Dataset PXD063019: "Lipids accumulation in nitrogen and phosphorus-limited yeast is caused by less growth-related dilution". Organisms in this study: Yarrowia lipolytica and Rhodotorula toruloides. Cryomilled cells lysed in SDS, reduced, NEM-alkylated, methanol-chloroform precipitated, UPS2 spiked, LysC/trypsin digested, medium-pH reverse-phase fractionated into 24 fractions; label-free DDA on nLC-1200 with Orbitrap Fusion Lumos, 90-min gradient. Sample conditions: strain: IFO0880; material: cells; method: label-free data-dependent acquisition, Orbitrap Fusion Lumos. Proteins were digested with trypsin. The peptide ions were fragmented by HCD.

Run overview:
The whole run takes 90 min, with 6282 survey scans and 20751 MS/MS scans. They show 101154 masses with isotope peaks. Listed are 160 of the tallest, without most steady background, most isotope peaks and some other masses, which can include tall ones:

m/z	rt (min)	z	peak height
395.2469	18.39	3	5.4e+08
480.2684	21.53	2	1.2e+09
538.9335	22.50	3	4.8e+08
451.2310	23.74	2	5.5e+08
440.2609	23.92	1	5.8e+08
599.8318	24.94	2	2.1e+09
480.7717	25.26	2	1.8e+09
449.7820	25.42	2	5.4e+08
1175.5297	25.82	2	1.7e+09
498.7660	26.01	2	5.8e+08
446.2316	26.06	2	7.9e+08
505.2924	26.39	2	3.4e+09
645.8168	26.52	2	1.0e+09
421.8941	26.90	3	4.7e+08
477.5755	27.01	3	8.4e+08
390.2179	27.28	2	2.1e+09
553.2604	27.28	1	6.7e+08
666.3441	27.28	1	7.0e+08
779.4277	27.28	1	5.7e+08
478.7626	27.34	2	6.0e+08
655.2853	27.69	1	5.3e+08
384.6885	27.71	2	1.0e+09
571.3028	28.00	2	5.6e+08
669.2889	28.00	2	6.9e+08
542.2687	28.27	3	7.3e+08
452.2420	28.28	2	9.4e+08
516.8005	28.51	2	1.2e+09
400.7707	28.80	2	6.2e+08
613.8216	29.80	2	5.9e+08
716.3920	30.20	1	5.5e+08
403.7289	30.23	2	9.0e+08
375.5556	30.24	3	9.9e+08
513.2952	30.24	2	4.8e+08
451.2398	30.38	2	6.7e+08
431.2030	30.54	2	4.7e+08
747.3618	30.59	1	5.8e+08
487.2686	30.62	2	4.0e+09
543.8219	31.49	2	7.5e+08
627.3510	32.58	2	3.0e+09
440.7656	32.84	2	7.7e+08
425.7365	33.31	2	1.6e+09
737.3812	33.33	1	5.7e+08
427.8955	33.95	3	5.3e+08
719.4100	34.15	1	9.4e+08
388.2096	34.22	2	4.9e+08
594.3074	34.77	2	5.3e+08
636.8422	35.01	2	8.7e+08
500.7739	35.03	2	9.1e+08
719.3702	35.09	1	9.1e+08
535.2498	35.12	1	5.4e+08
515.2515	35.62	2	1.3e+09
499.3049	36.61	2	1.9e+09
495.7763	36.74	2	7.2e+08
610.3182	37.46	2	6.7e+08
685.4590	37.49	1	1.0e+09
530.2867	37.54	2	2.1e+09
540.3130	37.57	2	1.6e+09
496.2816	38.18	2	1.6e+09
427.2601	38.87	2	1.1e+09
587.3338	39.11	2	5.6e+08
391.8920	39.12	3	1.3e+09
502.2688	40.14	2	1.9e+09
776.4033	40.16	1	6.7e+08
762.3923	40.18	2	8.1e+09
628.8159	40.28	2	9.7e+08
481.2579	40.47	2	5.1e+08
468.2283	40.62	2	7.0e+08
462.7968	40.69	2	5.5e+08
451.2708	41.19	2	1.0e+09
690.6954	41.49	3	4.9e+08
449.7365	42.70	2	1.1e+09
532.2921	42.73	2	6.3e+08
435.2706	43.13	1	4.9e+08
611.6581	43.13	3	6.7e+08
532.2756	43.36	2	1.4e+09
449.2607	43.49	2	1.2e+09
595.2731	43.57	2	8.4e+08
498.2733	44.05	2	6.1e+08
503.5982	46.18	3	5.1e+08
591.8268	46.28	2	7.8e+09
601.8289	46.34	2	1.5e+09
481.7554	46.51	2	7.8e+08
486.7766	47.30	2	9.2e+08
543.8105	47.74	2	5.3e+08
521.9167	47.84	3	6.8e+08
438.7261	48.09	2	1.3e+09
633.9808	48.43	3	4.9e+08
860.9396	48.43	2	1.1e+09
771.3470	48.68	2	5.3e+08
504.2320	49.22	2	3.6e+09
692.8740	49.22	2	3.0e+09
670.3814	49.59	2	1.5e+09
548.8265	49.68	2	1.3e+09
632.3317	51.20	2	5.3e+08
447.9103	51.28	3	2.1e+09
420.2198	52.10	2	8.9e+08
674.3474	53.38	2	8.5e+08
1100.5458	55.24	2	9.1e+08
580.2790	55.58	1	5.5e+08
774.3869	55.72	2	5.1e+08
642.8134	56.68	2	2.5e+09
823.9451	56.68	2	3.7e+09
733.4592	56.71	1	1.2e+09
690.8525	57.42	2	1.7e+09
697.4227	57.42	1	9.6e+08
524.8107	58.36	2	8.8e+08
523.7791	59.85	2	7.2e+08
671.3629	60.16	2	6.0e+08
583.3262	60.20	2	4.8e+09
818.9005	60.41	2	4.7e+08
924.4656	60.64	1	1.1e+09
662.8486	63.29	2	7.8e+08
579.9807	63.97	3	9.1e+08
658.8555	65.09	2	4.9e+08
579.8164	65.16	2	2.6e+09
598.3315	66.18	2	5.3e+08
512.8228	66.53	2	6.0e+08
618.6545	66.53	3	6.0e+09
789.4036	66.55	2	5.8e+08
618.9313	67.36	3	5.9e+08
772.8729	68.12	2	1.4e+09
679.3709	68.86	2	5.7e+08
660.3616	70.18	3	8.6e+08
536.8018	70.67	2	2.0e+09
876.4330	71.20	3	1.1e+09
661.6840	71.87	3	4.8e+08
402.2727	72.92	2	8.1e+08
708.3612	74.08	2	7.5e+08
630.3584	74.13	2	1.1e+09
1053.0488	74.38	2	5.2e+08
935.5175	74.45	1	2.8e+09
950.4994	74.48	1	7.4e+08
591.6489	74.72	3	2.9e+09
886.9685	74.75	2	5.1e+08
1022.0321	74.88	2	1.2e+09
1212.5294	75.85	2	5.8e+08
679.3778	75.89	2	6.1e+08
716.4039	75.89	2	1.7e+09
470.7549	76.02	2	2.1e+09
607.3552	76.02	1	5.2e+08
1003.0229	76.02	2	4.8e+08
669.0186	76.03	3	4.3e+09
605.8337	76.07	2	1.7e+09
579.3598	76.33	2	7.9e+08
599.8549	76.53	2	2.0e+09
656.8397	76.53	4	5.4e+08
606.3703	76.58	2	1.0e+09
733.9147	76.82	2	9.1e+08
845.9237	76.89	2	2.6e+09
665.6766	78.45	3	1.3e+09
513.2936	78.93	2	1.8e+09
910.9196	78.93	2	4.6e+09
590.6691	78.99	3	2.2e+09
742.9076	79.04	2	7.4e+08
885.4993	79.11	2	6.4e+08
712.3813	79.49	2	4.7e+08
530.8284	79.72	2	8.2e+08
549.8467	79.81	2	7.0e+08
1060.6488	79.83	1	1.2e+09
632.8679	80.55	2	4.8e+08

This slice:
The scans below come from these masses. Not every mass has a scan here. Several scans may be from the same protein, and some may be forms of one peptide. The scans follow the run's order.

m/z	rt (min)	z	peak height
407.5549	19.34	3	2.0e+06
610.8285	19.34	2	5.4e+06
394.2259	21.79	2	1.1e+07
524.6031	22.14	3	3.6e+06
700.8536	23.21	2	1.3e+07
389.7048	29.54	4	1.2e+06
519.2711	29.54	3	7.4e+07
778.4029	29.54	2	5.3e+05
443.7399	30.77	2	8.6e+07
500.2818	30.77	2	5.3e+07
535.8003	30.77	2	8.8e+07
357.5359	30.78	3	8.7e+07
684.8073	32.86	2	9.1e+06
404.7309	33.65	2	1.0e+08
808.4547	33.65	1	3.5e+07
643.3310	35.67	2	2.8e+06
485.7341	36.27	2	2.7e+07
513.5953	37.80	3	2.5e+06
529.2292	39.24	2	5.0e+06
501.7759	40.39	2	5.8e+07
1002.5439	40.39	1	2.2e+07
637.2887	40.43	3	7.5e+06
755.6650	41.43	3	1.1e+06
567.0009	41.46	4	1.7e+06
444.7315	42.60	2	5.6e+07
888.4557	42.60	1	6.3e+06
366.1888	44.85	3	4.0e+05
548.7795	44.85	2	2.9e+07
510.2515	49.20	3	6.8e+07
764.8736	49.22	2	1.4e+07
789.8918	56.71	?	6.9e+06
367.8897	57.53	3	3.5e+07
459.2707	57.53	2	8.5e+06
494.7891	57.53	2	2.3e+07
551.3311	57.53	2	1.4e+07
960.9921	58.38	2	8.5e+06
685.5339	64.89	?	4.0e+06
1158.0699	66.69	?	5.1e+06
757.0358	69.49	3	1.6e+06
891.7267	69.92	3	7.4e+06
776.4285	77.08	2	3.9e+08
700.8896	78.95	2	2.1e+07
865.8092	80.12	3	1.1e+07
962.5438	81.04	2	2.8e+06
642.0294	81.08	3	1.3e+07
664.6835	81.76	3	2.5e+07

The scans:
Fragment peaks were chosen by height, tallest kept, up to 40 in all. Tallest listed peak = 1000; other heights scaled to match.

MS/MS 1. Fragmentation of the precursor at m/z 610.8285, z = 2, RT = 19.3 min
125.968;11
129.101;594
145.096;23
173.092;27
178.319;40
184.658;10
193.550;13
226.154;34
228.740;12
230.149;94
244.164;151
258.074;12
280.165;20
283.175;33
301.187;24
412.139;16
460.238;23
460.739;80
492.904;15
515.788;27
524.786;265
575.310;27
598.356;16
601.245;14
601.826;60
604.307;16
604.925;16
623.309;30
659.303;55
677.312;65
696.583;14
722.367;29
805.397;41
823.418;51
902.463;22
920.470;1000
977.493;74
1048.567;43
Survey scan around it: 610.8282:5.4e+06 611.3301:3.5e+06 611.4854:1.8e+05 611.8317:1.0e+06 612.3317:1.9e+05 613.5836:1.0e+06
Best hit: ATKPTVYSEPK (99%)
Fragment matches: {"y1-H2O": 129.10, "a2": 145.10, "b2": 173.09, "y2-H2O": 226.15, "int TK": 230.15, "y2": 244.16, "b3-H2O": 283.18, "b3": 301.19, "y4": 460.24, "y8++": 460.74, "y9++": 524.79, "y10++": 575.31, "b6": 598.36, "parent-H2O++": 601.83, "int PTVYSE": 677.31, "y6": 722.37, "y7": 823.42, "y8-H2O": 902.46, "y8": 920.47, "b9": 977.49, "y9": 1048.57}

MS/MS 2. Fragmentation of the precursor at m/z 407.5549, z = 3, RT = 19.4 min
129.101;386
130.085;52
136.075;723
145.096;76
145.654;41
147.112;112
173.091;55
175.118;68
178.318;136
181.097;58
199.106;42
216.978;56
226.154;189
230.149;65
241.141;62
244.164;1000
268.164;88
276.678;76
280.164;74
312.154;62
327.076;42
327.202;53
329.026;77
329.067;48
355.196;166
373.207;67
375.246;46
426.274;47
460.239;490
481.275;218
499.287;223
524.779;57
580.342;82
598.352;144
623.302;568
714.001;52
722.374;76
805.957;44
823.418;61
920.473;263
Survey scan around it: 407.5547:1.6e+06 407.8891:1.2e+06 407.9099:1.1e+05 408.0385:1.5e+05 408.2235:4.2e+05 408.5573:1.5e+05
Same neutral mass as scan 1, in a different charge state and at about the same time. Shared peaks include that scan's b2, b6, y2, y4, y6, y7, y8 and y9++.
Best hit: ATKPTVYSEPK (99%)
Fragment matches: {"y1-H2O": 129.10, "y1-NH3": 130.09, "imm(Y)": 136.08, "a2": 145.10, "y1": 147.11, "b2": 173.09, "int PT-H2O": 181.10, "int PT": 199.11, "y2-H2O": 226.15, "int TK": 230.15, "b5-H2O++": 241.14, "y2": 244.16, "y5++": 312.15, "int TKP": 327.20, "y3-H2O": 355.20, "y3": 373.21, "y4": 460.24, "b5-H2O": 481.28, "b5": 499.29, "y9++": 524.78, "b6-H2O": 580.34, "b6": 598.35, "y5": 623.30, "y6": 722.37, "y7": 823.42, "y8": 920.47}

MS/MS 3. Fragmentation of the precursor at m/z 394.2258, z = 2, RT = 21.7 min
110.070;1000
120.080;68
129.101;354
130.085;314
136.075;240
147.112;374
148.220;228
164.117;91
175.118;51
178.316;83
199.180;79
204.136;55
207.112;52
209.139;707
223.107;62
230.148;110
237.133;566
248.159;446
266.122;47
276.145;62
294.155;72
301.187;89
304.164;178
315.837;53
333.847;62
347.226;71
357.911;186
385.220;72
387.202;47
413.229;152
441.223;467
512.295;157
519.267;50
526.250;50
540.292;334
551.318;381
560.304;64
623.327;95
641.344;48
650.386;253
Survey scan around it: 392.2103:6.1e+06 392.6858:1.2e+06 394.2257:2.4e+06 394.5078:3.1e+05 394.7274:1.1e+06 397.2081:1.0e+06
Best hit: HVGFVTK (99%)
Fragment matches: {"imm(H)": 110.07, "imm(F)": 120.08, "y1-H2O": 129.10, "y1-NH3": 130.09, "y1": 147.11, "a2": 209.14, "y2-H2O": 230.15, "b2": 237.13, "y2": 248.16, "b3-H2O": 276.15, "b3": 294.16, "int VGF": 304.16, "y3": 347.23, "parent-H2O++": 385.22, "a4": 413.23, "b4": 441.22, "a5": 512.30, "b5": 540.29, "y5": 551.32, "b6-H2O": 623.33, "b6": 641.34, "y6": 650.39}

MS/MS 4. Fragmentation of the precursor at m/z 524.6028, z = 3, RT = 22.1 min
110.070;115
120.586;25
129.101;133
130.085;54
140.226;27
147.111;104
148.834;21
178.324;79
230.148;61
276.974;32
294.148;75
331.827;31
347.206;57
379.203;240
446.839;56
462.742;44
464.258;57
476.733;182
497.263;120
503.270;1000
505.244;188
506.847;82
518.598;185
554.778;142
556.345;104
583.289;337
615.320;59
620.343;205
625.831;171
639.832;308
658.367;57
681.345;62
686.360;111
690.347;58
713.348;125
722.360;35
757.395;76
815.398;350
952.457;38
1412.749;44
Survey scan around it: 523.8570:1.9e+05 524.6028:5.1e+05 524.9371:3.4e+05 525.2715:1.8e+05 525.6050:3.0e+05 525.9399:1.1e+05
Best hit: RNGSISAEHGVGIM(ox)K (99%)
Fragment matches: {"imm(H)": 110.07, "y1-H2O": 129.10, "y1-NH3": 130.09, "y1": 147.11, "y2-CH4SO": 230.15, "y2": 294.15, "y7-CH4SO++": 347.21, "y7++": 379.20, "y4": 464.26, "b9++": 476.73, "parent-CH4SO+++": 503.27, "b10++": 505.24, "parent-H2O+++": 518.60, "b11++": 554.78, "y6-CH4SO": 556.35, "b12++": 583.29, "b6": 615.32, "y6": 620.34, "b13++": 639.83, "a7": 658.37, "b7": 686.36, "b14++": 713.35, "y7": 757.40, "b8": 815.40, "b9": 952.46}

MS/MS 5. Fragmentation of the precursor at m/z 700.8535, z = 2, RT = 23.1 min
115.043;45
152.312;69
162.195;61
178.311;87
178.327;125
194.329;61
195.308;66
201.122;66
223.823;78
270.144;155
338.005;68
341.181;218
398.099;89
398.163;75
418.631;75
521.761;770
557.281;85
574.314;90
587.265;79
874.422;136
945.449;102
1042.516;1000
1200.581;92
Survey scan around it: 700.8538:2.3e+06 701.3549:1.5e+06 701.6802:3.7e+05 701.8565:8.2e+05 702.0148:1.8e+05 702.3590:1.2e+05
Best hit: LSSAPAGGDAPAATSK (90%)
Fragment matches: {"b2": 201.12, "b3-H2O": 270.14, "b4-H2O": 341.18, "int PAGGD": 398.16, "y12++": 521.76, "y13++": 557.28, "y6": 574.31, "y10": 874.42, "y11": 945.45, "y12": 1042.52, "y14": 1200.58}

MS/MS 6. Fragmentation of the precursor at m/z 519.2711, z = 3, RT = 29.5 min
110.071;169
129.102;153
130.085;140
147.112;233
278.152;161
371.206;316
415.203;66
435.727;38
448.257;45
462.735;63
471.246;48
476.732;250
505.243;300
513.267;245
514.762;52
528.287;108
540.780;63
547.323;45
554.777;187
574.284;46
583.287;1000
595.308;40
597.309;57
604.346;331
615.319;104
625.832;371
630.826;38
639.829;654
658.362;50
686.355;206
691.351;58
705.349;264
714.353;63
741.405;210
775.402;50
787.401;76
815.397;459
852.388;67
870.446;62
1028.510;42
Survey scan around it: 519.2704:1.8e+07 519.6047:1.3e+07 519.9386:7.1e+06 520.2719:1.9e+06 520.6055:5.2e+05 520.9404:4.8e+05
Relative to scan 4, this peptide measures about 16.00 Da lighter. The peaks in common include scan 4's b7, b8, b9++, b10++, b11++, b12++, b13++ and y1. Moved by the same mass, divided by the ion's charge: scan 4's b14++ to 705.35, y2 to 278.15, y4 to 448.26, y6 to 604.35, y7 to 741.41.
Best hit: RNGSISAEHGVGIMK (99%)
Fragment matches: {"imm(H)": 110.07, "y1-H2O": 129.10, "y1-NH3": 130.09, "y1": 147.11, "y2": 278.15, "y7++": 371.21, "b4": 415.20, "y8++": 435.73, "y4": 448.26, "y9-NH3++": 462.74, "y9++": 471.25, "b9++": 476.73, "b10++": 505.24, "parent-H2O+++": 513.27, "y10++": 514.76, "b5": 528.29, "y5": 547.32, "b11++": 554.78, "b12-H2O++": 574.28, "b12++": 583.29, "b6-H2O": 597.31, "y6": 604.35, "b6": 615.32, "b13-H2O++": 630.83, "b13++": 639.83, "a7": 658.36, "b7": 686.36, "y14-H2O++": 691.35, "b14++": 705.35, "y7": 741.41, "a8": 787.40, "b8": 815.40, "y8": 870.45, "y10": 1028.51}

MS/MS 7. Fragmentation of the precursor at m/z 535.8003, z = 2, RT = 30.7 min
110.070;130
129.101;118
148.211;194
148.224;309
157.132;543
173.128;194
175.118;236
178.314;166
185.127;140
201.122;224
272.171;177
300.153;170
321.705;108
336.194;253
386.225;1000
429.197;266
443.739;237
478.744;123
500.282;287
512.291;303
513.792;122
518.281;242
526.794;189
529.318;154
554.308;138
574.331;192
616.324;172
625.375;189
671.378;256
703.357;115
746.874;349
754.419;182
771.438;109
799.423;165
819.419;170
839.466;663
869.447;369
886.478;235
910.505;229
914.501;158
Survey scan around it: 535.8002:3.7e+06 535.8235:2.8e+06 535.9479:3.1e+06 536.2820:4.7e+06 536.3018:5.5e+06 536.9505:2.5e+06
Best hit: ALDEITRPR (99%)
Fragment matches: {"a2": 157.13, "y1": 175.12, "b2": 185.13, "y2": 272.17, "b3": 300.15, "y5++": 321.71, "y6++": 386.23, "b4": 429.20, "y7++": 443.74, "y8++": 500.28, "y4-NH3": 512.29, "parent-H2O++": 526.79, "y4": 529.32, "y5-NH3": 625.38, "y6-NH3": 754.42, "y6": 771.44, "b7": 799.42, "y7-NH3": 869.45, "y7": 886.48}

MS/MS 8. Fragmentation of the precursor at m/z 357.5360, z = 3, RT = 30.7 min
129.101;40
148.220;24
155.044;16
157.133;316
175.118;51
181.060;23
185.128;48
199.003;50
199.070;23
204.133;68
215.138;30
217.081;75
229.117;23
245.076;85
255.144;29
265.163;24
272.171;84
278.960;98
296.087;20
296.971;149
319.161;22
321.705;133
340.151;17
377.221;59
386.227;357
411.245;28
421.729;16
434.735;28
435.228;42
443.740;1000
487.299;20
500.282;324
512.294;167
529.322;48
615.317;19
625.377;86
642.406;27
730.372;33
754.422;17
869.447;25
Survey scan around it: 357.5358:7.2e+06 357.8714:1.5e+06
The same neutral mass as scan 7, in a different charge state and at about the same time. Shared peaks include that scan's b2, y1, y2, y4, y5++, y6++, y7++ and y8++.
Best hit: ALDEITRPR (99%)
Fragment matches: {"a2": 157.13, "y1": 175.12, "b2": 185.13, "int IT": 215.14, "int DE-CO": 217.08, "int LD": 229.12, "int DE": 245.08, "y2-NH3": 255.14, "y4++": 265.16, "y2": 272.17, "y5++": 321.71, "y6-H2O++": 377.22, "y6++": 386.23, "y3-NH3": 411.25, "y7-H2O++": 434.74, "y7-NH3++": 435.23, "y7++": 443.74, "y8++": 500.28, "y4-NH3": 512.29, "y4": 529.32, "y5-NH3": 625.38, "y5": 642.41, "y6-NH3": 754.42, "y7-NH3": 869.45}

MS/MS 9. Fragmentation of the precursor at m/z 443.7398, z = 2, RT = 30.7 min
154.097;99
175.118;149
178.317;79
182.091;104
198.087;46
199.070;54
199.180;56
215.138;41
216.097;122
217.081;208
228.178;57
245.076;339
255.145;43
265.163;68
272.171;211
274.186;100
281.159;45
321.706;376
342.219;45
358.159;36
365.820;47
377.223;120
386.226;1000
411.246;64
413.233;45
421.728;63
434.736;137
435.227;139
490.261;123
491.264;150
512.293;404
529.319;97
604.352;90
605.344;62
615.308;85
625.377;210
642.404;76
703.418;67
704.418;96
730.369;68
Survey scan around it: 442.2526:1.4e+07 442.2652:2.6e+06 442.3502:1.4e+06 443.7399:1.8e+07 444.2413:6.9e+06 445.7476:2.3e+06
Against scan 7, the neutral mass is about 184.12 Da lighter. The two peak together, so the shorter may have broken off the longer in the ion source. Shared peaks include scan 7's y1, y2, y4, y5++ and y6++. Moved by the same mass: that scan's b4 to 245.08 (b2 here), b7 to 615.31 (b5 here).
Best hit: DEITRPR (95%)
Fragment matches: {"y1": 175.12, "int IT": 215.14, "a2": 217.08, "b2": 245.08, "y2-NH3": 255.15, "y4++": 265.16, "y2": 272.17, "y5++": 321.71, "b3": 358.16, "y6-H2O++": 377.22, "y6++": 386.23, "y3-NH3": 411.25, "parent-H2O++": 434.74, "parent-NH3++": 435.23, "y4-NH3": 512.29, "y4": 529.32, "b5": 615.31, "y5-NH3": 625.38, "y5": 642.40}

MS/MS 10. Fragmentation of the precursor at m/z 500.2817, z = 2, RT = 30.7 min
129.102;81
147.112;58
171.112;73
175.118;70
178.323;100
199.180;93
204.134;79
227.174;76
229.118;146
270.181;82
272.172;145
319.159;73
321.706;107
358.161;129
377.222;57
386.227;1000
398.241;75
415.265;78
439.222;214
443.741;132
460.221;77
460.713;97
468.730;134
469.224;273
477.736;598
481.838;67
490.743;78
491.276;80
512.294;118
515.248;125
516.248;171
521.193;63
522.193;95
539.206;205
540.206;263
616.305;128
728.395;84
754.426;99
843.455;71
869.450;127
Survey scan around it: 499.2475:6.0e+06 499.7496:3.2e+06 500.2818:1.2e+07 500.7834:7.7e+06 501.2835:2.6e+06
Compared with scan 7, this peptide measures about 71.04 Da lighter. The two peak together, so the shorter may have broken off the longer in the ion source. Recurring here: scan 7's y1, y2, y5++, y6++ and y7++. Moved by the same mass: that scan's b3 to 229.12 (b2 here), b4 to 358.16 (b3 here), b7 to 728.40 (b6 here).
Best hit: LDEITRPR (99%)
Fragment matches: {"y1": 175.12, "b2": 229.12, "y2": 272.17, "y5++": 321.71, "b3": 358.16, "y6-H2O++": 377.22, "y6++": 386.23, "y7++": 443.74, "parent-H2O++": 491.28, "y4-NH3": 512.29, "b6": 728.40, "y6-NH3": 754.43, "y7-NH3": 869.45}

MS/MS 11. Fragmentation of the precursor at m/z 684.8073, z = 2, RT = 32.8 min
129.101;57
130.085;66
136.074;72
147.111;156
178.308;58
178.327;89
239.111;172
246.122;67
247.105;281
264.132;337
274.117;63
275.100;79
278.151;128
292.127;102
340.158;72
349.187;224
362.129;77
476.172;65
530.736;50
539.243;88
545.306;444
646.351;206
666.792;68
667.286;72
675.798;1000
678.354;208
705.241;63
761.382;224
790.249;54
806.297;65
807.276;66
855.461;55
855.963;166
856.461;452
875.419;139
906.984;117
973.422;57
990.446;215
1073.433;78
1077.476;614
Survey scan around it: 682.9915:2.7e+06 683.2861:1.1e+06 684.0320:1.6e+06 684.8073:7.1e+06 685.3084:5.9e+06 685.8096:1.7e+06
Best hit: QYSN(deam)NDTPVAMK (95%)
Fragment matches: {"y1-H2O": 129.10, "y1-NH3": 130.09, "imm(Y)": 136.07, "y1": 147.11, "a2": 264.13, "b2-H2O": 274.12, "b2-NH3": 275.10, "y2": 278.15, "b2": 292.13, "y3": 349.19, "b3-NH3": 362.13, "b4-H2O": 476.17, "y10++": 539.24, "y5": 545.31, "y6": 646.35, "parent-H2O++": 675.80, "b6-H2O": 705.24, "y7": 761.38, "b7-NH3": 807.28, "y8": 875.42, "y9-NH3": 973.42, "y9": 990.45, "y10": 1077.48}

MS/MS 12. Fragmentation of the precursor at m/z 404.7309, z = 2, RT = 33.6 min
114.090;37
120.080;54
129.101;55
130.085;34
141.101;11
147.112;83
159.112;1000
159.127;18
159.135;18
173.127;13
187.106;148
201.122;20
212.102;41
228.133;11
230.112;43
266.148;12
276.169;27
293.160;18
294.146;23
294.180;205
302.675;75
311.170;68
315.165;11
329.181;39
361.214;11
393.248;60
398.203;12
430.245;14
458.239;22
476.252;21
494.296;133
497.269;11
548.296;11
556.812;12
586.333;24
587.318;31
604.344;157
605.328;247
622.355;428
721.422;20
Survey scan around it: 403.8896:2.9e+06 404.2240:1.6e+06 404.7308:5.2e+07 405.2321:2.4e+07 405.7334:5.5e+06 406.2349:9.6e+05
Best hit: SVQTVFK (98%)
Fragment matches: {"imm(F)": 120.08, "y1-H2O": 129.10, "y1-NH3": 130.09, "y1": 147.11, "a2": 159.11, "int TV-CO": 173.13, "b2": 187.11, "int TV": 201.12, "int QT-H2O": 212.10, "int VQ": 228.13, "int QT": 230.11, "y2-H2O": 276.17, "y2": 294.18, "y5-H2O++": 302.68, "int VQT-H2O": 311.17, "b3": 315.17, "int VQT": 329.18, "y6++": 361.21, "y3": 393.25, "b4-H2O": 398.20, "int QTVF": 476.25, "y4": 494.30, "b5-H2O": 497.27, "y5-H2O": 604.34, "y5-NH3": 605.33, "y5": 622.36, "y6": 721.42}

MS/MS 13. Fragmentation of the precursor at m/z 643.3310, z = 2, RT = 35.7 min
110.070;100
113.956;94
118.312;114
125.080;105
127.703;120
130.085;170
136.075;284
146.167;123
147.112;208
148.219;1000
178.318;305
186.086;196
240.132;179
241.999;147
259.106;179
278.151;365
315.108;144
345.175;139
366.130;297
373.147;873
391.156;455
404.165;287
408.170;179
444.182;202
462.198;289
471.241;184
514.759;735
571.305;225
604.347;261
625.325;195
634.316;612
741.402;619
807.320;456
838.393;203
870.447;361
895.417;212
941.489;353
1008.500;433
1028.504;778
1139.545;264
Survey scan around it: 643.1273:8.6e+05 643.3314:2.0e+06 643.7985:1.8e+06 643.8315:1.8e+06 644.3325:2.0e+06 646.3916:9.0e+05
Relative to scan 6, this peptide measures about 270.14 Da lighter. Recurring here: that scan's y1, y2, y6, y7, y8, y9++, y10 and y10++. Shifted by that mass: that scan's b6 to 345.18 (b4 here).
Best hit: GSISAEHGVGIMK (99%)
Fragment matches: {"imm(H)": 110.07, "y1-NH3": 130.09, "y1": 147.11, "b3-H2O": 240.13, "y2": 278.15, "b4": 345.18, "y9++": 471.24, "y10++": 514.76, "y11++": 571.31, "y6": 604.35, "parent-H2O++": 634.32, "y7": 741.40, "b9": 838.39, "y8": 870.45, "b10": 895.42, "y9": 941.49, "b11": 1008.50, "y10": 1028.50, "b12": 1139.55}

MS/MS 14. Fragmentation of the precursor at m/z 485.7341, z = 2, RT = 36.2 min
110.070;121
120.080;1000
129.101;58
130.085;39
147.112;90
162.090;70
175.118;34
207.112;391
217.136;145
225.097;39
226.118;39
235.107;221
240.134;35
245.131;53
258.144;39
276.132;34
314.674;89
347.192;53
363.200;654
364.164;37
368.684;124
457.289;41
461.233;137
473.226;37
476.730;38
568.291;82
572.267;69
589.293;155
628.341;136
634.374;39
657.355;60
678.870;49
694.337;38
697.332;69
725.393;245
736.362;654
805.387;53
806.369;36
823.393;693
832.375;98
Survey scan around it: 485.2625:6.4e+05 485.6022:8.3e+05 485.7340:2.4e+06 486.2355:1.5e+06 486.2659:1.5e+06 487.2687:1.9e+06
Best hit: FSFQNAEK (99%)
Fragment matches: {"imm(F)": 120.08, "y1-H2O": 129.10, "y1-NH3": 130.09, "y1": 147.11, "a2": 207.11, "b2": 235.11, "y2-H2O": 258.14, "int FQ": 276.13, "y3": 347.19, "b3-H2O": 364.16, "y6++": 368.68, "y4": 461.23, "parent-H2O++": 476.73, "y5-NH3": 572.27, "y5": 589.29, "y6": 736.36, "y7-H2O": 805.39, "y7-NH3": 806.37, "y7": 823.39}

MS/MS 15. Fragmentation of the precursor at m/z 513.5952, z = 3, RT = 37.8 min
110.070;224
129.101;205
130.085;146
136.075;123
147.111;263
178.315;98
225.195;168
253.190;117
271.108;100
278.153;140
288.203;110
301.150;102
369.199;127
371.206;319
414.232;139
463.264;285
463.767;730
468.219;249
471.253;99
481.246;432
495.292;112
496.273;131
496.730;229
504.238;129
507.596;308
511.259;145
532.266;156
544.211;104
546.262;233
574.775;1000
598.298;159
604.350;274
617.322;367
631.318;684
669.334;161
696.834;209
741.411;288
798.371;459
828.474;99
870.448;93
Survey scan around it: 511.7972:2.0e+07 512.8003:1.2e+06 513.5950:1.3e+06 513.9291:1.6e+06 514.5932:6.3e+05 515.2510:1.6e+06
Relative to scan 6, the neutral mass is about 17.03 Da lighter. Recurring here: that scan's y1, y2, y6, y7, y7++, y8 and y9++. Shifted by that mass, divided by the ion's charge: scan 6's b5 to 511.26, b6 to 598.30, b7 to 669.33, b8 to 798.37, b9++ to 468.22.
Best hit: RN(-nh3)GSISAEHGVGIMK (70%)
Fragment matches: {"imm(H)": 110.07, "y1-H2O": 129.10, "y1-NH3": 130.09, "y1": 147.11, "y2": 278.15, "y7++": 371.21, "b9++": 468.22, "y9++": 471.25, "b10++": 496.73, "parent-H2O+++": 507.60, "b5": 511.26, "b11++": 546.26, "b12++": 574.78, "b6": 598.30, "y6": 604.35, "b13++": 631.32, "b7": 669.33, "b14++": 696.83, "y7": 741.41, "b8": 798.37, "y8": 870.45}

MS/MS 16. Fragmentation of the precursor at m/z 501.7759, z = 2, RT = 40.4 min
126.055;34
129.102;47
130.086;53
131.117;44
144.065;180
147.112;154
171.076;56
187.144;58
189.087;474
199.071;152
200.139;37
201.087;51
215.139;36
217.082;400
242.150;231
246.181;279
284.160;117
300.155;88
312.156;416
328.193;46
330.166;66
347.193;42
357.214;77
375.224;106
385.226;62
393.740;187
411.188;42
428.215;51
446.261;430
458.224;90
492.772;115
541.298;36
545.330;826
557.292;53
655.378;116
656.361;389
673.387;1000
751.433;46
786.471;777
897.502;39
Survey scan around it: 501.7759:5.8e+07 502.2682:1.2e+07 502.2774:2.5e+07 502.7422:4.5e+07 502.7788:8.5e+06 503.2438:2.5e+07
Best hit: DTLQVAEVK (99%)
Fragment matches: {"y1-H2O": 129.10, "y1-NH3": 130.09, "y1": 147.11, "int TL-CO": 187.14, "a2": 189.09, "b2-H2O": 199.07, "int AE": 201.09, "int TL": 215.14, "b2": 217.08, "int LQ": 242.15, "y2": 246.18, "int VAE": 300.16, "b3-H2O": 312.16, "y6-H2O++": 328.19, "b3": 330.17, "y3-H2O": 357.21, "y3": 375.22, "y7-NH3++": 385.23, "y7++": 393.74, "int QVAE": 428.22, "y4": 446.26, "b4": 458.22, "parent-H2O++": 492.77, "y5": 545.33, "b5": 557.29, "y6-H2O": 655.38, "y6-NH3": 656.36, "y6": 673.39, "y7": 786.47}

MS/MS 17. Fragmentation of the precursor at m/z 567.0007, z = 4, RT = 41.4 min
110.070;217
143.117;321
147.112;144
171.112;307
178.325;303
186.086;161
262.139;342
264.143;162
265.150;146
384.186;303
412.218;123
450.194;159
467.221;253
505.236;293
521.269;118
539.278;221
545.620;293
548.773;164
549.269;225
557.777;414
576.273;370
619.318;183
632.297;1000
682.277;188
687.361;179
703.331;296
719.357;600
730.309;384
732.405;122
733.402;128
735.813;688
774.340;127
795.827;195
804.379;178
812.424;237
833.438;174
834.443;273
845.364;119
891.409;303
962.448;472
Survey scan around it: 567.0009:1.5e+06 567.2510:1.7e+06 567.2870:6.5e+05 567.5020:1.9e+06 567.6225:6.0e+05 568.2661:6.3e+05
Best hit: SDGHEVGLPDDHAEMVASNER (90%)
Fragment matches: {"imm(H)": 110.07, "y4": 505.24, "y5": 576.27, "b7": 682.28, "b14++": 730.31, "y13++": 735.81, "b15++": 795.83, "b16++": 845.36}

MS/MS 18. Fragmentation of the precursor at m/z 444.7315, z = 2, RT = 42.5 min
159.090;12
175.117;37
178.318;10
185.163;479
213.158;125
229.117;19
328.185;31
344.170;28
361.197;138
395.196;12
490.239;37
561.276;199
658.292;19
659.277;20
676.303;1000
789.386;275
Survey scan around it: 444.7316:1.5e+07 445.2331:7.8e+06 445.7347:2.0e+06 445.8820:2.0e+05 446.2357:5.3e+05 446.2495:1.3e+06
Best hit: VLDAEWR (99%)
Fragment matches: {"imm(W)": 159.09, "y1": 175.12, "a2": 185.16, "b2": 213.16, "int LD": 229.12, "b3": 328.19, "y2-NH3": 344.17, "y2": 361.20, "y6++": 395.20, "y3": 490.24, "y4": 561.28, "y5-H2O": 658.29, "y5-NH3": 659.28, "y5": 676.30, "y6": 789.39}

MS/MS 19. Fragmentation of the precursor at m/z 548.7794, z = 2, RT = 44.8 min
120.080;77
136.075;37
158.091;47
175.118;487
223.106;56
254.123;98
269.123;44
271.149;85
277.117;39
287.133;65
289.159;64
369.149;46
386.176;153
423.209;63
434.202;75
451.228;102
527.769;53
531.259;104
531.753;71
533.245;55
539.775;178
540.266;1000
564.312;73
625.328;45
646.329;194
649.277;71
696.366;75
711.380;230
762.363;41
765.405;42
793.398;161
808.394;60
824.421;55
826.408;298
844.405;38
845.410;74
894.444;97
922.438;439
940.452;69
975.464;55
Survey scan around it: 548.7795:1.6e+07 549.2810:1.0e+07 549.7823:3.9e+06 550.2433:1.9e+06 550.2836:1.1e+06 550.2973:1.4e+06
Best hit: NRDFIFER (99%)
Fragment matches: {"imm(F)": 120.08, "y1-NH3": 158.09, "y1": 175.12, "b2-NH3": 254.12, "b2": 271.15, "int FE": 277.12, "y2-NH3": 287.13, "b3-NH3": 369.15, "b3": 386.18, "y3-NH3": 434.20, "y3": 451.23, "b4": 533.25, "parent-H2O++": 539.78, "parent-NH3++": 540.27, "y4": 564.31, "b5": 646.33, "y5": 711.38, "a6": 765.41, "b6": 793.40, "y6-H2O": 808.39, "y6": 826.41, "a7": 894.44, "b7": 922.44}

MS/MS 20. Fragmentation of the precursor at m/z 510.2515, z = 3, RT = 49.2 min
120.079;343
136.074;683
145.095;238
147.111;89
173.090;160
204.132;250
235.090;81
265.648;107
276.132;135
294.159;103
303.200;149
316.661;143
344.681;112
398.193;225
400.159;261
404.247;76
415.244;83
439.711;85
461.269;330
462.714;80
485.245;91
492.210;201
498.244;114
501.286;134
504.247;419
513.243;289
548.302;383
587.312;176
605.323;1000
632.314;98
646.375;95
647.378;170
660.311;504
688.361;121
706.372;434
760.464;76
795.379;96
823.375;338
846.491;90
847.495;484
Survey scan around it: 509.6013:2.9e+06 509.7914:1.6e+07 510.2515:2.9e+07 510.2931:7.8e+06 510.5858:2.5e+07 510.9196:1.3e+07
Best hit: FDHIFYTGSGTVGK (99%)
Fragment matches: {"imm(F)": 120.08, "imm(Y)": 136.07, "y1": 147.11, "y2": 204.13, "y6-H2O++": 265.65, "y7-H2O++": 294.16, "y3": 303.20, "y8-H2O++": 344.68, "b3": 400.16, "y4": 404.25, "y5": 461.27, "b7++": 462.71, "a4": 485.25, "parent-H2O+++": 504.25, "b4": 513.24, "y6": 548.30, "y7-H2O": 587.31, "y7": 605.32, "a5": 632.31, "b5": 660.31, "y8-H2O": 688.36, "y8": 706.37, "a6": 795.38, "b6": 823.38}

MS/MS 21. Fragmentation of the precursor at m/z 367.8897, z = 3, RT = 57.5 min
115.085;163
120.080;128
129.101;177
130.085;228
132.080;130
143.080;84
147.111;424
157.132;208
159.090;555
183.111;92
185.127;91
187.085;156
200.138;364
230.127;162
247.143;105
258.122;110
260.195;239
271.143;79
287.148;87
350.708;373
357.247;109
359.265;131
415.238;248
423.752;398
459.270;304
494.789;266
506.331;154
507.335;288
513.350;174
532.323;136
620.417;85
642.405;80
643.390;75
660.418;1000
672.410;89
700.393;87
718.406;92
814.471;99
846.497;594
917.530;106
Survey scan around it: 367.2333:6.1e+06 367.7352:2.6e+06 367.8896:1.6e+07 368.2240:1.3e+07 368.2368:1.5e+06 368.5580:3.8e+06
Best hit: IAAWFRPLK (99%)
Fragment matches: {"int AA-CO": 115.09, "imm(F)": 120.08, "y1-H2O": 129.10, "y1-NH3": 130.09, "int AA": 143.08, "y1": 147.11, "a2": 157.13, "imm(W)": 159.09, "b2": 185.13, "int AW-CO": 230.13, "int AW": 258.12, "y2": 260.20, "y3": 357.25, "y6-NH3++": 415.24, "y6++": 423.75, "y7++": 459.27, "y8++": 494.79, "y4": 513.35, "y5-NH3": 643.39, "y5": 660.42, "y6": 846.50, "y7": 917.53}

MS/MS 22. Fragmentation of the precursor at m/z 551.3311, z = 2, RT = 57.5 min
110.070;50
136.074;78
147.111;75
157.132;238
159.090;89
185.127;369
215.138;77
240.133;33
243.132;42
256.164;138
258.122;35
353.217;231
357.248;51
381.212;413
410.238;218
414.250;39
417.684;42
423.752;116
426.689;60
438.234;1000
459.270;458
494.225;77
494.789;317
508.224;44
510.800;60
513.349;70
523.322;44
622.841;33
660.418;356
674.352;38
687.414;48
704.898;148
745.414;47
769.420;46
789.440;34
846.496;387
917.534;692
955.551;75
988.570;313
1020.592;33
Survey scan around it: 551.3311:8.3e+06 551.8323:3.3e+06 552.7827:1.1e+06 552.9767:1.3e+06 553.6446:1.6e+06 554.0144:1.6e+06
Same neutral mass as scan 21, in a different charge state and at about the same time. The peaks in common include scan 21's y3, y4, y5, y6, y6++, y7, y7++ and y8++.
Best hit: IAAWFRPLK (99%)
Fragment matches: {"y1": 147.11, "a2": 157.13, "imm(W)": 159.09, "b2": 185.13, "b3": 256.16, "int AW": 258.12, "y3": 357.25, "y6++": 423.75, "y7++": 459.27, "y8++": 494.79, "y4": 513.35, "y5": 660.42, "b6": 745.41, "y6": 846.50, "y7": 917.53, "b8": 955.55, "y8": 988.57}

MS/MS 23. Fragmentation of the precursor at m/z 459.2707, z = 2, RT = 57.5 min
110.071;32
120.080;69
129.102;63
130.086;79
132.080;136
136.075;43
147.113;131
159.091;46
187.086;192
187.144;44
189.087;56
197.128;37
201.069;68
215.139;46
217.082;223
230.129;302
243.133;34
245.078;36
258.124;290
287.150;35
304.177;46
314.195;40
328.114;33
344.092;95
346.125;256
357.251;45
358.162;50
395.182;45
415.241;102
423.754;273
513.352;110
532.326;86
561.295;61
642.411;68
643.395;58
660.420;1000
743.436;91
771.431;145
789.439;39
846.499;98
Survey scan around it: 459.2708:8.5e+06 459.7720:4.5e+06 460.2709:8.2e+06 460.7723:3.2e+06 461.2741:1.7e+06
Compared with scan 21, this peptide measures about 184.12 Da lighter. The two peak together, so the shorter may have broken off the longer in the ion source. Shared peaks include scan 21's y1, y3, y4, y5, y6 and y6++.
Best hit: AWFRPLK (99%)
Fragment matches: {"imm(F)": 120.08, "y1-H2O": 129.10, "y1-NH3": 130.09, "y1": 147.11, "imm(W)": 159.09, "a2": 230.13, "b2": 258.12, "int FR": 304.18, "y3": 357.25, "y6-NH3++": 415.24, "y6++": 423.75, "y4": 513.35, "b4": 561.30, "y5-NH3": 643.40, "y5": 660.42, "a6": 743.44, "b6": 771.43, "y6": 846.50}

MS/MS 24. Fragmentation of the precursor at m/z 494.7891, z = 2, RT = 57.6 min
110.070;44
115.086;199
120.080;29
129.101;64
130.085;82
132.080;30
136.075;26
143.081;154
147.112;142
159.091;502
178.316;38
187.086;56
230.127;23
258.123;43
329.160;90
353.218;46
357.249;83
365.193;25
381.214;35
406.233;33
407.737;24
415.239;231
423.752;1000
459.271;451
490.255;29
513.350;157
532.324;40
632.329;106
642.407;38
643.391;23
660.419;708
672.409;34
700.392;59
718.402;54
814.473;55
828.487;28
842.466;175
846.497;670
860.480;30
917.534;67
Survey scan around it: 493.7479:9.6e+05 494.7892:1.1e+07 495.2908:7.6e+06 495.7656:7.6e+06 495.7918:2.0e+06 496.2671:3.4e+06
Relative to scan 23, the neutral mass is about 71.04 Da heavier. The two peak together, so the shorter may have broken off the longer in the ion source. Shared peaks include that scan's y1, y3, y4, y5, y6 and y6++. Shifted by that mass: that scan's b2 to 329.16 (b3 here), b4 to 632.33 (b5 here), b6 to 842.47 (b7 here).
Best hit: AAWFRPLK (99%)
Fragment matches: {"a2": 115.09, "imm(F)": 120.08, "y1-H2O": 129.10, "y1-NH3": 130.09, "b2": 143.08, "y1": 147.11, "imm(W)": 159.09, "int AW-CO": 230.13, "int AW": 258.12, "b3": 329.16, "y3": 357.25, "b6++": 365.19, "y6-NH3++": 415.24, "y6++": 423.75, "y7++": 459.27, "int WFR": 490.26, "y4": 513.35, "b5": 632.33, "y5-NH3": 643.39, "y5": 660.42, "a7": 814.47, "b7": 842.47, "y6": 846.50, "y7": 917.53}

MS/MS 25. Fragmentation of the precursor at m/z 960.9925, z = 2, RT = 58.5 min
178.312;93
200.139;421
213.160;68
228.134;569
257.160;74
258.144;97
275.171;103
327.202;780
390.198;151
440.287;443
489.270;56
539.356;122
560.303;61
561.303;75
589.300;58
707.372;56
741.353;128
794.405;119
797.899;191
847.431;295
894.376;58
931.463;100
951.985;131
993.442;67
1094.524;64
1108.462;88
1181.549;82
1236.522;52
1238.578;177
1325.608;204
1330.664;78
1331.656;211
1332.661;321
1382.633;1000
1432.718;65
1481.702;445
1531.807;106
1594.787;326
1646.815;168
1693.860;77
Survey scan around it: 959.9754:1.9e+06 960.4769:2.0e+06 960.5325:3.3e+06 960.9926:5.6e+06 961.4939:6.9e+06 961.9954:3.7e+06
Best hit: NIVLVGSGSYHSFAVDQK (99%)
Fragment matches: {"a2": 200.14, "int IV": 213.16, "b2": 228.13, "y2-H2O": 257.16, "y2-NH3": 258.14, "y2": 275.17, "b3": 327.20, "y3": 390.20, "b4": 440.29, "y4": 489.27, "b5": 539.36, "y5": 560.30, "y6": 707.37, "y14++": 741.35, "y7": 794.41, "y15++": 797.90, "y16++": 847.43, "y8": 931.46, "parent-H2O++": 951.99, "y9": 1094.52, "y10": 1181.55, "y11": 1238.58, "y12": 1325.61, "y13": 1382.63, "b14": 1432.72, "y14": 1481.70, "y15": 1594.79, "b16": 1646.82, "y16": 1693.86}

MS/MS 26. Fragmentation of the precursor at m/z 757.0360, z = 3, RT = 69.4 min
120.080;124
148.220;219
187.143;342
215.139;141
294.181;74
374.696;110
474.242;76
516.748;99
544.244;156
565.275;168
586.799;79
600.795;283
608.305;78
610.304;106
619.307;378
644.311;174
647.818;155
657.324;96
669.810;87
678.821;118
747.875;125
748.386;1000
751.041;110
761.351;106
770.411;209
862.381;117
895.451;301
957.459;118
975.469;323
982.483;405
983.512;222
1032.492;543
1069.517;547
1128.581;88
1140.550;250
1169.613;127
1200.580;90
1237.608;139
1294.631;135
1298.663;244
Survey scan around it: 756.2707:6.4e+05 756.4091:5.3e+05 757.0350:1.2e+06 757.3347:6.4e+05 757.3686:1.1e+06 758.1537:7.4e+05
Best hit: AKHPC(nem)EALGPASSFPLDEFK (90%)
Fragment matches: {"imm(F)": 120.08, "y2": 294.18, "y6++": 374.70, "b9++": 516.75, "b10++": 565.28, "b11++": 600.80, "y11-H2O++": 610.30, "y11++": 619.31, "b12++": 644.31, "y12++": 647.82, "b13-H2O++": 678.82, "y6": 748.39, "b14++": 761.35, "b7": 862.38, "y7": 895.45, "b8-H2O": 957.46, "b8": 975.47, "y8": 982.48, "b9": 1032.49, "y9": 1069.52, "y10": 1140.55, "b11": 1200.58, "y11": 1237.61, "y12": 1294.63}
Looks chimeric with: TIESVNVIISM(ox)YK [z=2] - b2 215.14, y4 544.24, y5 657.32, y6 770.41, y10 1169.61, y11 1298.66

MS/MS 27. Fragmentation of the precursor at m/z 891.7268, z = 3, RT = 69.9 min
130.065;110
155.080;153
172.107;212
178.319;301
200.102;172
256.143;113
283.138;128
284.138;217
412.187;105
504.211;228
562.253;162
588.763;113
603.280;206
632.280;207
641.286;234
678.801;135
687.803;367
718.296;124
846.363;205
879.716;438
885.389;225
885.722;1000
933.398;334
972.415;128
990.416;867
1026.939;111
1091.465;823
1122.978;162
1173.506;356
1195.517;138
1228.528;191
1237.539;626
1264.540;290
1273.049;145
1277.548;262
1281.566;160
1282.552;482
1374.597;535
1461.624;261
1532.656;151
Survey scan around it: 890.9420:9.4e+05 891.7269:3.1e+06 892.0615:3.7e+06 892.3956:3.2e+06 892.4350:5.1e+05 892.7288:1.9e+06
Best hit: QAGATC(nem)VFHTASPWTGSGADVC(nem)EK (99%)
Fragment matches: {"a2": 172.11, "b2": 200.10, "int PW-CO": 256.14, "int PW": 284.14, "b5-NH3": 412.19, "y3": 504.21, "b10-H2O++": 562.25, "y4": 603.28, "b12-H2O++": 641.29, "y12-H2O++": 678.80, "y12++": 687.80, "y7": 846.36, "b8-H2O": 885.39, "parent-H2O+++": 885.72, "y8": 933.40, "y9-H2O": 972.42, "y9": 990.42, "b20-H2O++": 1026.94, "y10": 1091.47, "y19++": 1122.98, "y20++": 1173.51, "b11-NH3": 1195.52, "y22-H2O++": 1228.53, "y22++": 1237.54, "y23-NH3++": 1264.54, "y23++": 1273.05, "y11": 1277.55, "b12-H2O": 1281.57, "b12-NH3": 1282.55, "y12": 1374.60, "y13": 1461.62, "y14": 1532.66}

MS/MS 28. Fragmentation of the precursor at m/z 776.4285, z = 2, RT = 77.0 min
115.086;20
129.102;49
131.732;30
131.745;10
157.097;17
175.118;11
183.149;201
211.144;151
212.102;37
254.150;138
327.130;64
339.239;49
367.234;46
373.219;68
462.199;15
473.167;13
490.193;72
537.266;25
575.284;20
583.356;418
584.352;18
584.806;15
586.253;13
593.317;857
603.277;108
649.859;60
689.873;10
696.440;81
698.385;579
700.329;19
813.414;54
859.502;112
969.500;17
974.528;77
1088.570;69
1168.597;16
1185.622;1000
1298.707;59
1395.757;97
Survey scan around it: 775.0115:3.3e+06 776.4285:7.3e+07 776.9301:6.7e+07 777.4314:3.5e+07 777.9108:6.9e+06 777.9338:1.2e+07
Best hit: GVPLPNDYIPLPTR (99%)
Fragment matches: {"a2": 129.10, "b2": 157.10, "y1": 175.12, "int PL-CO": 183.15, "int PL": 211.14, "int PN": 212.10, "b3": 254.15, "int PND": 327.13, "a4": 339.24, "b4": 367.23, "y3": 373.22, "int PNDY": 490.19, "int PLPND": 537.27, "y5": 583.36, "y10-NH3++": 584.81, "y10++": 593.32, "int PNDYI": 603.28, "y11++": 649.86, "y12-NH3++": 689.87, "y6": 696.44, "y12++": 698.39, "int PLPNDY": 700.33, "y7": 859.50, "b9": 969.50, "y8": 974.53, "y9": 1088.57, "y10-NH3": 1168.60, "y10": 1185.62, "y11": 1298.71, "y12": 1395.76}

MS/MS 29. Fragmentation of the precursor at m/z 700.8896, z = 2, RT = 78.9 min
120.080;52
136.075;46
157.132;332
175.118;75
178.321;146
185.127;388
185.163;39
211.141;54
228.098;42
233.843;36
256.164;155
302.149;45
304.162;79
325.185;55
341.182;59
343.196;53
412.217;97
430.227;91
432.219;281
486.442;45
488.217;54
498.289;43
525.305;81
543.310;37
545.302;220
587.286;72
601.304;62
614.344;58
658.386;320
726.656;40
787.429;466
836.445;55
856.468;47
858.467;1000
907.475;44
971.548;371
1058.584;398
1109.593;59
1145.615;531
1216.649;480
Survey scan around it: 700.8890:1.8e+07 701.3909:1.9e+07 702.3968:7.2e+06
Best hit: ALASSLAELIQER (99%)
Fragment matches: {"a2": 157.13, "y1": 175.12, "b2": 185.13, "b3": 256.16, "y2": 304.16, "b4-H2O": 325.19, "b4": 343.20, "b5-H2O": 412.22, "b5": 430.23, "y3": 432.22, "b6-H2O": 525.31, "b6": 543.31, "y4": 545.30, "b7": 614.34, "y5": 658.39, "y6": 787.43, "b9": 856.47, "y7": 858.47, "y8": 971.55, "y9": 1058.58, "y10": 1145.62, "y11": 1216.65}

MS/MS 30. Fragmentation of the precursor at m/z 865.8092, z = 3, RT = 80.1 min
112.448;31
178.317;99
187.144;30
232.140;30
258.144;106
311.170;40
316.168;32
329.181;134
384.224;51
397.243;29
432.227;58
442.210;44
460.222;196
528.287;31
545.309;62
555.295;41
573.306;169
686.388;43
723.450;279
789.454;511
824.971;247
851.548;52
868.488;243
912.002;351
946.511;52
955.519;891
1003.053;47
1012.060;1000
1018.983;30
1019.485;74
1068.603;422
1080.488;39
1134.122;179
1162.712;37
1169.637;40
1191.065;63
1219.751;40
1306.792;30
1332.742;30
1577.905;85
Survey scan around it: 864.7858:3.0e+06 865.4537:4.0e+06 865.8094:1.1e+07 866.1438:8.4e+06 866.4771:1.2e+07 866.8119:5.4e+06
Best hit: SGLAMIISSSAPSSSGPTLKPPLAIGR (99%)
Fragment matches: {"y2": 232.14, "b3": 258.14, "b4-H2O": 311.17, "int LAM": 316.17, "b4": 329.18, "a5": 432.23, "b5-H2O": 442.21, "b5": 460.22, "a6": 545.31, "b6-H2O": 555.30, "b6": 573.31, "b7": 686.39, "y7": 723.45, "y16++": 789.45, "y17++": 824.97, "y8": 851.55, "y18++": 868.49, "y19++": 912.00, "y20-H2O++": 946.51, "y20++": 955.52, "y21-H2O++": 1003.05, "y21++": 1012.06, "y22++": 1068.60, "y23++": 1134.12, "y24++": 1169.64, "y12": 1219.75, "y13": 1306.79, "y16": 1577.91}

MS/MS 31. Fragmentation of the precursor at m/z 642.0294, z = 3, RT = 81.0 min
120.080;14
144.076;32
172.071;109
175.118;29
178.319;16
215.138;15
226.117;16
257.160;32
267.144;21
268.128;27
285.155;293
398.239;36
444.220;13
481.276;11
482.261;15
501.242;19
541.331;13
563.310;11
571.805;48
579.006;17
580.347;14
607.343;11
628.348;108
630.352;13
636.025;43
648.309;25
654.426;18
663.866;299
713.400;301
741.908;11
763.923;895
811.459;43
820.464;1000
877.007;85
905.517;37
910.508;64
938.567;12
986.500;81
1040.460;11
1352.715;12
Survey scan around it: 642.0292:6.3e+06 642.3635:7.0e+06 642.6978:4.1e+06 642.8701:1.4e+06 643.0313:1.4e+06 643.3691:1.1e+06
Best hit: NGLLTVALRPAGIFGPGDR (99%)
Fragment matches: {"imm(F)": 120.08, "a2": 144.08, "b2": 172.07, "y1": 175.12, "int LT": 215.14, "int PAG": 226.12, "a3": 257.16, "b3-H2O": 267.14, "b3-NH3": 268.13, "b3": 285.16, "b4": 398.24, "y4": 444.22, "b5-H2O": 481.28, "b5-NH3": 482.26, "y5": 501.24, "y11++": 571.81, "b6-H2O": 580.35, "y12++": 628.35, "parent-H2O+++": 636.03, "y6": 648.31, "y13++": 663.87, "y14++": 713.40, "y15++": 763.92, "y16-H2O++": 811.46, "y16++": 820.46, "y17++": 877.01, "y18++": 905.52, "b9": 938.57, "y10": 986.50}

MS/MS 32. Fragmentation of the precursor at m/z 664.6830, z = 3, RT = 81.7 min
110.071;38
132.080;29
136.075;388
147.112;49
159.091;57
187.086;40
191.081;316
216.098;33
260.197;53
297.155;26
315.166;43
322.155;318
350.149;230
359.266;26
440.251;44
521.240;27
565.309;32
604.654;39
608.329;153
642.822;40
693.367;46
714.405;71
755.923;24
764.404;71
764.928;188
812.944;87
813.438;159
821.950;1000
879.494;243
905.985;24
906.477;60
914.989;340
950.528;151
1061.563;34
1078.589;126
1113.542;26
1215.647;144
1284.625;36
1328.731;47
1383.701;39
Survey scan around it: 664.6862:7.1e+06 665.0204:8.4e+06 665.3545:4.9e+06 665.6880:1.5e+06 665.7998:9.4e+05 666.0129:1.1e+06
Best hit: YWNTVIHQAPFFEVIK (99%)
Fragment matches: {"imm(H)": 110.07, "imm(Y)": 136.08, "y1": 147.11, "imm(W)": 159.09, "int NT": 216.10, "y2": 260.20, "int QAP": 297.16, "int NTV": 315.17, "a2": 322.16, "b2": 350.15, "y3": 359.27, "y7++": 440.25, "int PFFE": 521.24, "y10++": 608.33, "y12++": 714.41, "y13-H2O++": 755.92, "y13++": 764.93, "y14-H2O++": 812.94, "y14-NH3++": 813.44, "y14++": 821.95, "y7": 879.49, "y15-H2O++": 905.99, "y15-NH3++": 906.48, "y15++": 914.99, "y8": 950.53, "y9-NH3": 1061.56, "y9": 1078.59, "b9": 1113.54, "y10": 1215.65, "y11": 1328.73}

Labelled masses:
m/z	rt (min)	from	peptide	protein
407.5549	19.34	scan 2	ATKPTVYSEPK	Aldehyde dehydrogenase (A0A061BG46)
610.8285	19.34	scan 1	ATKPTVYSEPK	Aldehyde dehydrogenase (A0A061BG46)
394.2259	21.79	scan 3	HVGFVTK	BY PROTMAP: gi|472585495|gb|EMS23049.1| regulator of chromosome condensation [Rhodosporidium toruloides NP11] gi|647399391|emb|CDR44129.1| RHTO0S09e00232g1_1 [Rhodosporidium toruloides] (A0A0K3CM03)
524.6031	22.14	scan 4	RNGSISAEHGVGIM(ox)K	FAD-binding PCMH-type domain-containing protein (A0A2T0A3Y0)
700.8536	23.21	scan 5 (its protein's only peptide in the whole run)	LSSAPAGGDAPAATSK	ubiquitinyl hydrolase 1 (A0A0K3C7C3) (rests on one peptide)
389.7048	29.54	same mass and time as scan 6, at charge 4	RNGSISAEHGVGIMK	FAD-binding PCMH-type domain-containing protein (A0A2T0A3Y0)
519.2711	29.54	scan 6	RNGSISAEHGVGIMK	FAD-binding PCMH-type domain-containing protein (A0A2T0A3Y0)
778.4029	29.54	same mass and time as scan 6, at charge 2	RNGSISAEHGVGIMK	FAD-binding PCMH-type domain-containing protein (A0A2T0A3Y0)
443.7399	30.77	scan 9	DEITRPR	BY PROTMAP: gi|472585495|gb|EMS23049.1| regulator of chromosome condensation [Rhodosporidium toruloides NP11] gi|647399391|emb|CDR44129.1| RHTO0S09e00232g1_1 [Rhodosporidium toruloides] (A0A0K3CM03)
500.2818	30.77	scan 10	LDEITRPR	BY PROTMAP: gi|472585495|gb|EMS23049.1| regulator of chromosome condensation [Rhodosporidium toruloides NP11] gi|647399391|emb|CDR44129.1| RHTO0S09e00232g1_1 [Rhodosporidium toruloides] (A0A0K3CM03)
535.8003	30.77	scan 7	ALDEITRPR	BY PROTMAP: gi|472585495|gb|EMS23049.1| regulator of chromosome condensation [Rhodosporidium toruloides NP11] gi|647399391|emb|CDR44129.1| RHTO0S09e00232g1_1 [Rhodosporidium toruloides] (A0A0K3CM03)
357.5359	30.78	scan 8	ALDEITRPR	BY PROTMAP: gi|472585495|gb|EMS23049.1| regulator of chromosome condensation [Rhodosporidium toruloides NP11] gi|647399391|emb|CDR44129.1| RHTO0S09e00232g1_1 [Rhodosporidium toruloides] (A0A0K3CM03)
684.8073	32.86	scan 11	QYSN(deam)NDTPVAMK	BY PROTMAP: gi|472582181|gb|EMS19877.1| elongation factor 1-gamma [Rhodosporidium toruloides NP11] gi|647399716|emb|CDR44662.1| RHTO0S09e07470g1_1 [Rhodosporidium toruloides] (A0A0K3CLU9)
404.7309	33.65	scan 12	SVQTVFK	FAD-binding PCMH-type domain-containing protein (A0A2T0A3Y0)
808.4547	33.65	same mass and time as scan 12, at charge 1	SVQTVFK	FAD-binding PCMH-type domain-containing protein (A0A2T0A3Y0)
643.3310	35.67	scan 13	GSISAEHGVGIMK	FAD-binding PCMH-type domain-containing protein (A0A2T0A3Y0)
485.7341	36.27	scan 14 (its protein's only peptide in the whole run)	FSFQNAEK	non-specific serine/threonine protein kinase (A0A2S9ZWU0) (rests on one peptide)
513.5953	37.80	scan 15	RN(-nh3)GSISAEHGVGIMK (uncertain)	FAD-binding PCMH-type domain-containing protein (A0A2T0A3Y0), if the peptide is right
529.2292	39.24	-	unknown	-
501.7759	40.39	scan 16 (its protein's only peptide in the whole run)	DTLQVAEVK	60S ribosomal export protein NMD3 (A0A0K3C5W7) (rests on one peptide)
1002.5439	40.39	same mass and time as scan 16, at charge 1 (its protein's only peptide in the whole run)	DTLQVAEVK	60S ribosomal export protein NMD3 (A0A0K3C5W7) (rests on one peptide)
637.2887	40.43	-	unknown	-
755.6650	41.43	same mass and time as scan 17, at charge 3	SDGHEVGLPDDHAEMVASNER	BY PROTMAP: gi|472585495|gb|EMS23049.1| regulator of chromosome condensation [Rhodosporidium toruloides NP11] gi|647399391|emb|CDR44129.1| RHTO0S09e00232g1_1 [Rhodosporidium toruloides] (A0A0K3CM03)
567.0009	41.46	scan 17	SDGHEVGLPDDHAEMVASNER	BY PROTMAP: gi|472585495|gb|EMS23049.1| regulator of chromosome condensation [Rhodosporidium toruloides NP11] gi|647399391|emb|CDR44129.1| RHTO0S09e00232g1_1 [Rhodosporidium toruloides] (A0A0K3CM03)
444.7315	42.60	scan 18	VLDAEWR	BY PROTMAP: gi|472582181|gb|EMS19877.1| elongation factor 1-gamma [Rhodosporidium toruloides NP11] gi|647399716|emb|CDR44662.1| RHTO0S09e07470g1_1 [Rhodosporidium toruloides] (A0A0K3CLU9)
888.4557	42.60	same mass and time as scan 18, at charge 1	VLDAEWR	BY PROTMAP: gi|472582181|gb|EMS19877.1| elongation factor 1-gamma [Rhodosporidium toruloides NP11] gi|647399716|emb|CDR44662.1| RHTO0S09e07470g1_1 [Rhodosporidium toruloides] (A0A0K3CLU9)
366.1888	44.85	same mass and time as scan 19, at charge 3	NRDFIFER	Aldehyde dehydrogenase (A0A061BG46)
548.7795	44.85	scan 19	NRDFIFER	Aldehyde dehydrogenase (A0A061BG46)
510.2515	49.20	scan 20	FDHIFYTGSGTVGK	Aldehyde dehydrogenase (A0A061BG46)
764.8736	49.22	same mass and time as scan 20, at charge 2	FDHIFYTGSGTVGK	Aldehyde dehydrogenase (A0A061BG46)
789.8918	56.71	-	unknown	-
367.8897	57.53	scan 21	IAAWFRPLK	BY PROTMAP: gi|472582181|gb|EMS19877.1| elongation factor 1-gamma [Rhodosporidium toruloides NP11] gi|647399716|emb|CDR44662.1| RHTO0S09e07470g1_1 [Rhodosporidium toruloides] (A0A0K3CLU9)
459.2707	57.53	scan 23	AWFRPLK	BY PROTMAP: gi|472582181|gb|EMS19877.1| elongation factor 1-gamma [Rhodosporidium toruloides NP11] gi|647399716|emb|CDR44662.1| RHTO0S09e07470g1_1 [Rhodosporidium toruloides] (A0A0K3CLU9)
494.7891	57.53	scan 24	AAWFRPLK	BY PROTMAP: gi|472582181|gb|EMS19877.1| elongation factor 1-gamma [Rhodosporidium toruloides NP11] gi|647399716|emb|CDR44662.1| RHTO0S09e07470g1_1 [Rhodosporidium toruloides] (A0A0K3CLU9)
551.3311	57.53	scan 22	IAAWFRPLK	BY PROTMAP: gi|472582181|gb|EMS19877.1| elongation factor 1-gamma [Rhodosporidium toruloides NP11] gi|647399716|emb|CDR44662.1| RHTO0S09e07470g1_1 [Rhodosporidium toruloides] (A0A0K3CLU9)
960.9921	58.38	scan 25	NIVLVGSGSYHSFAVDQK	BY PROTMAP: gi|472585495|gb|EMS23049.1| regulator of chromosome condensation [Rhodosporidium toruloides NP11] gi|647399391|emb|CDR44129.1| RHTO0S09e00232g1_1 [Rhodosporidium toruloides] (A0A0K3CM03)
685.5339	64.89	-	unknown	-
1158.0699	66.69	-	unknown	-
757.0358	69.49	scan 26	AKHPC(nem)EALGPASSFPLDEFK	BY PROTMAP: gi|472582181|gb|EMS19877.1| elongation factor 1-gamma [Rhodosporidium toruloides NP11] gi|647399716|emb|CDR44662.1| RHTO0S09e07470g1_1 [Rhodosporidium toruloides] (A0A0K3CLU9)
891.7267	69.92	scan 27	QAGATC(nem)VFHTASPWTGSGADVC(nem)EK	BY PROTMAP: gi|472581495|gb|EMS19229.1| C-3 sterol dehydrogenase [Rhodosporidium toruloides NP11] gi|647397053|emb|CDR39821.1| RHTO0S04e10154g1_1 [Rhodosporidium toruloides] (A0A0K3C6T5)
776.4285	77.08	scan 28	GVPLPNDYIPLPTR	BY PROTMAP: gi|472585495|gb|EMS23049.1| regulator of chromosome condensation [Rhodosporidium toruloides NP11] gi|647399391|emb|CDR44129.1| RHTO0S09e00232g1_1 [Rhodosporidium toruloides] (A0A0K3CM03)
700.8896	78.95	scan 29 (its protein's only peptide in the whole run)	ALASSLAELIQER	DNA repair protein RAD50 (A0A2S9ZY21) (rests on one peptide)
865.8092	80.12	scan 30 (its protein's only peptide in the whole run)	SGLAMIISSSAPSSSGPTLKPPLAIGR	Uncharacterized protein (A0A0K3CCB0) (rests on one peptide)
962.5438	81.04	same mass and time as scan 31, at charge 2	NGLLTVALRPAGIFGPGDR	BY PROTMAP: gi|472581495|gb|EMS19229.1| C-3 sterol dehydrogenase [Rhodosporidium toruloides NP11] gi|647397053|emb|CDR39821.1| RHTO0S04e10154g1_1 [Rhodosporidium toruloides] (A0A0K3C6T5)
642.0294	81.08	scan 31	NGLLTVALRPAGIFGPGDR	BY PROTMAP: gi|472581495|gb|EMS19229.1| C-3 sterol dehydrogenase [Rhodosporidium toruloides NP11] gi|647397053|emb|CDR39821.1| RHTO0S04e10154g1_1 [Rhodosporidium toruloides] (A0A0K3C6T5)
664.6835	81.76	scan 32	YWNTVIHQAPFFEVIK	BY PROTMAP: gi|472582181|gb|EMS19877.1| elongation factor 1-gamma [Rhodosporidium toruloides NP11] gi|647399716|emb|CDR44662.1| RHTO0S09e07470g1_1 [Rhodosporidium toruloides] (A0A0K3CLU9)

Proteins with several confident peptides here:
- Scans 1, 2, 19 and 20: 3 peptides of Aldehyde dehydrogenase (FGENESH: predicted gene_9.37, A0A061BG46). These scans cover residues 103-113, 189-202 and 395-402 of its 504 residues.
- Scans 3, 7, 8, 9, 10, 17, 25 and 28: 7 peptides of BY PROTMAP: gi|472585495|gb|EMS23049.1| regulator of chromosome condensation [Rhodosporidium toruloides NP11] gi|647399391|emb|CDR44129.1| RHTO0S09e00232g1_1 [Rhodosporidium toruloides] (FGENESH: predicted gene_11.330, A0A0K3CM03). These scans cover residues 178-186, 188-194, 377-394, 465-485 and 537-550 of its 722 residues.
- Scans 4, 6, 12 and 13: 3 peptides of FAD-binding PCMH-type domain-containing protein (AAT19DRAFT_16643, A0A2T0A3Y0). These scans cover residues 330-336 and 519-533 of its 588 residues. Scan 15 may belong here too.
- Scans 11, 18, 21, 22, 23, 24, 26 and 32: 7 peptides of BY PROTMAP: gi|472582181|gb|EMS19877.1| elongation factor 1-gamma [Rhodosporidium toruloides NP11] gi|647399716|emb|CDR44662.1| RHTO0S09e07470g1_1 [Rhodosporidium toruloides] (FGENESH: predicted gene_11.39, A0A0K3CLU9). These scans cover residues 110-118, 175-181, 190-205, 255-274 and 276-287 of its 410 residues.
- Scans 27 and 31: 2 peptides of BY PROTMAP: gi|472581495|gb|EMS19229.1| C-3 sterol dehydrogenase [Rhodosporidium toruloides NP11] gi|647397053|emb|CDR39821.1| RHTO0S04e10154g1_1 [Rhodosporidium toruloides] (FGENESH: predicted gene_1.414, A0A0K3C6T5). These scans cover residues 72-95 and 166-184 of its 440 residues.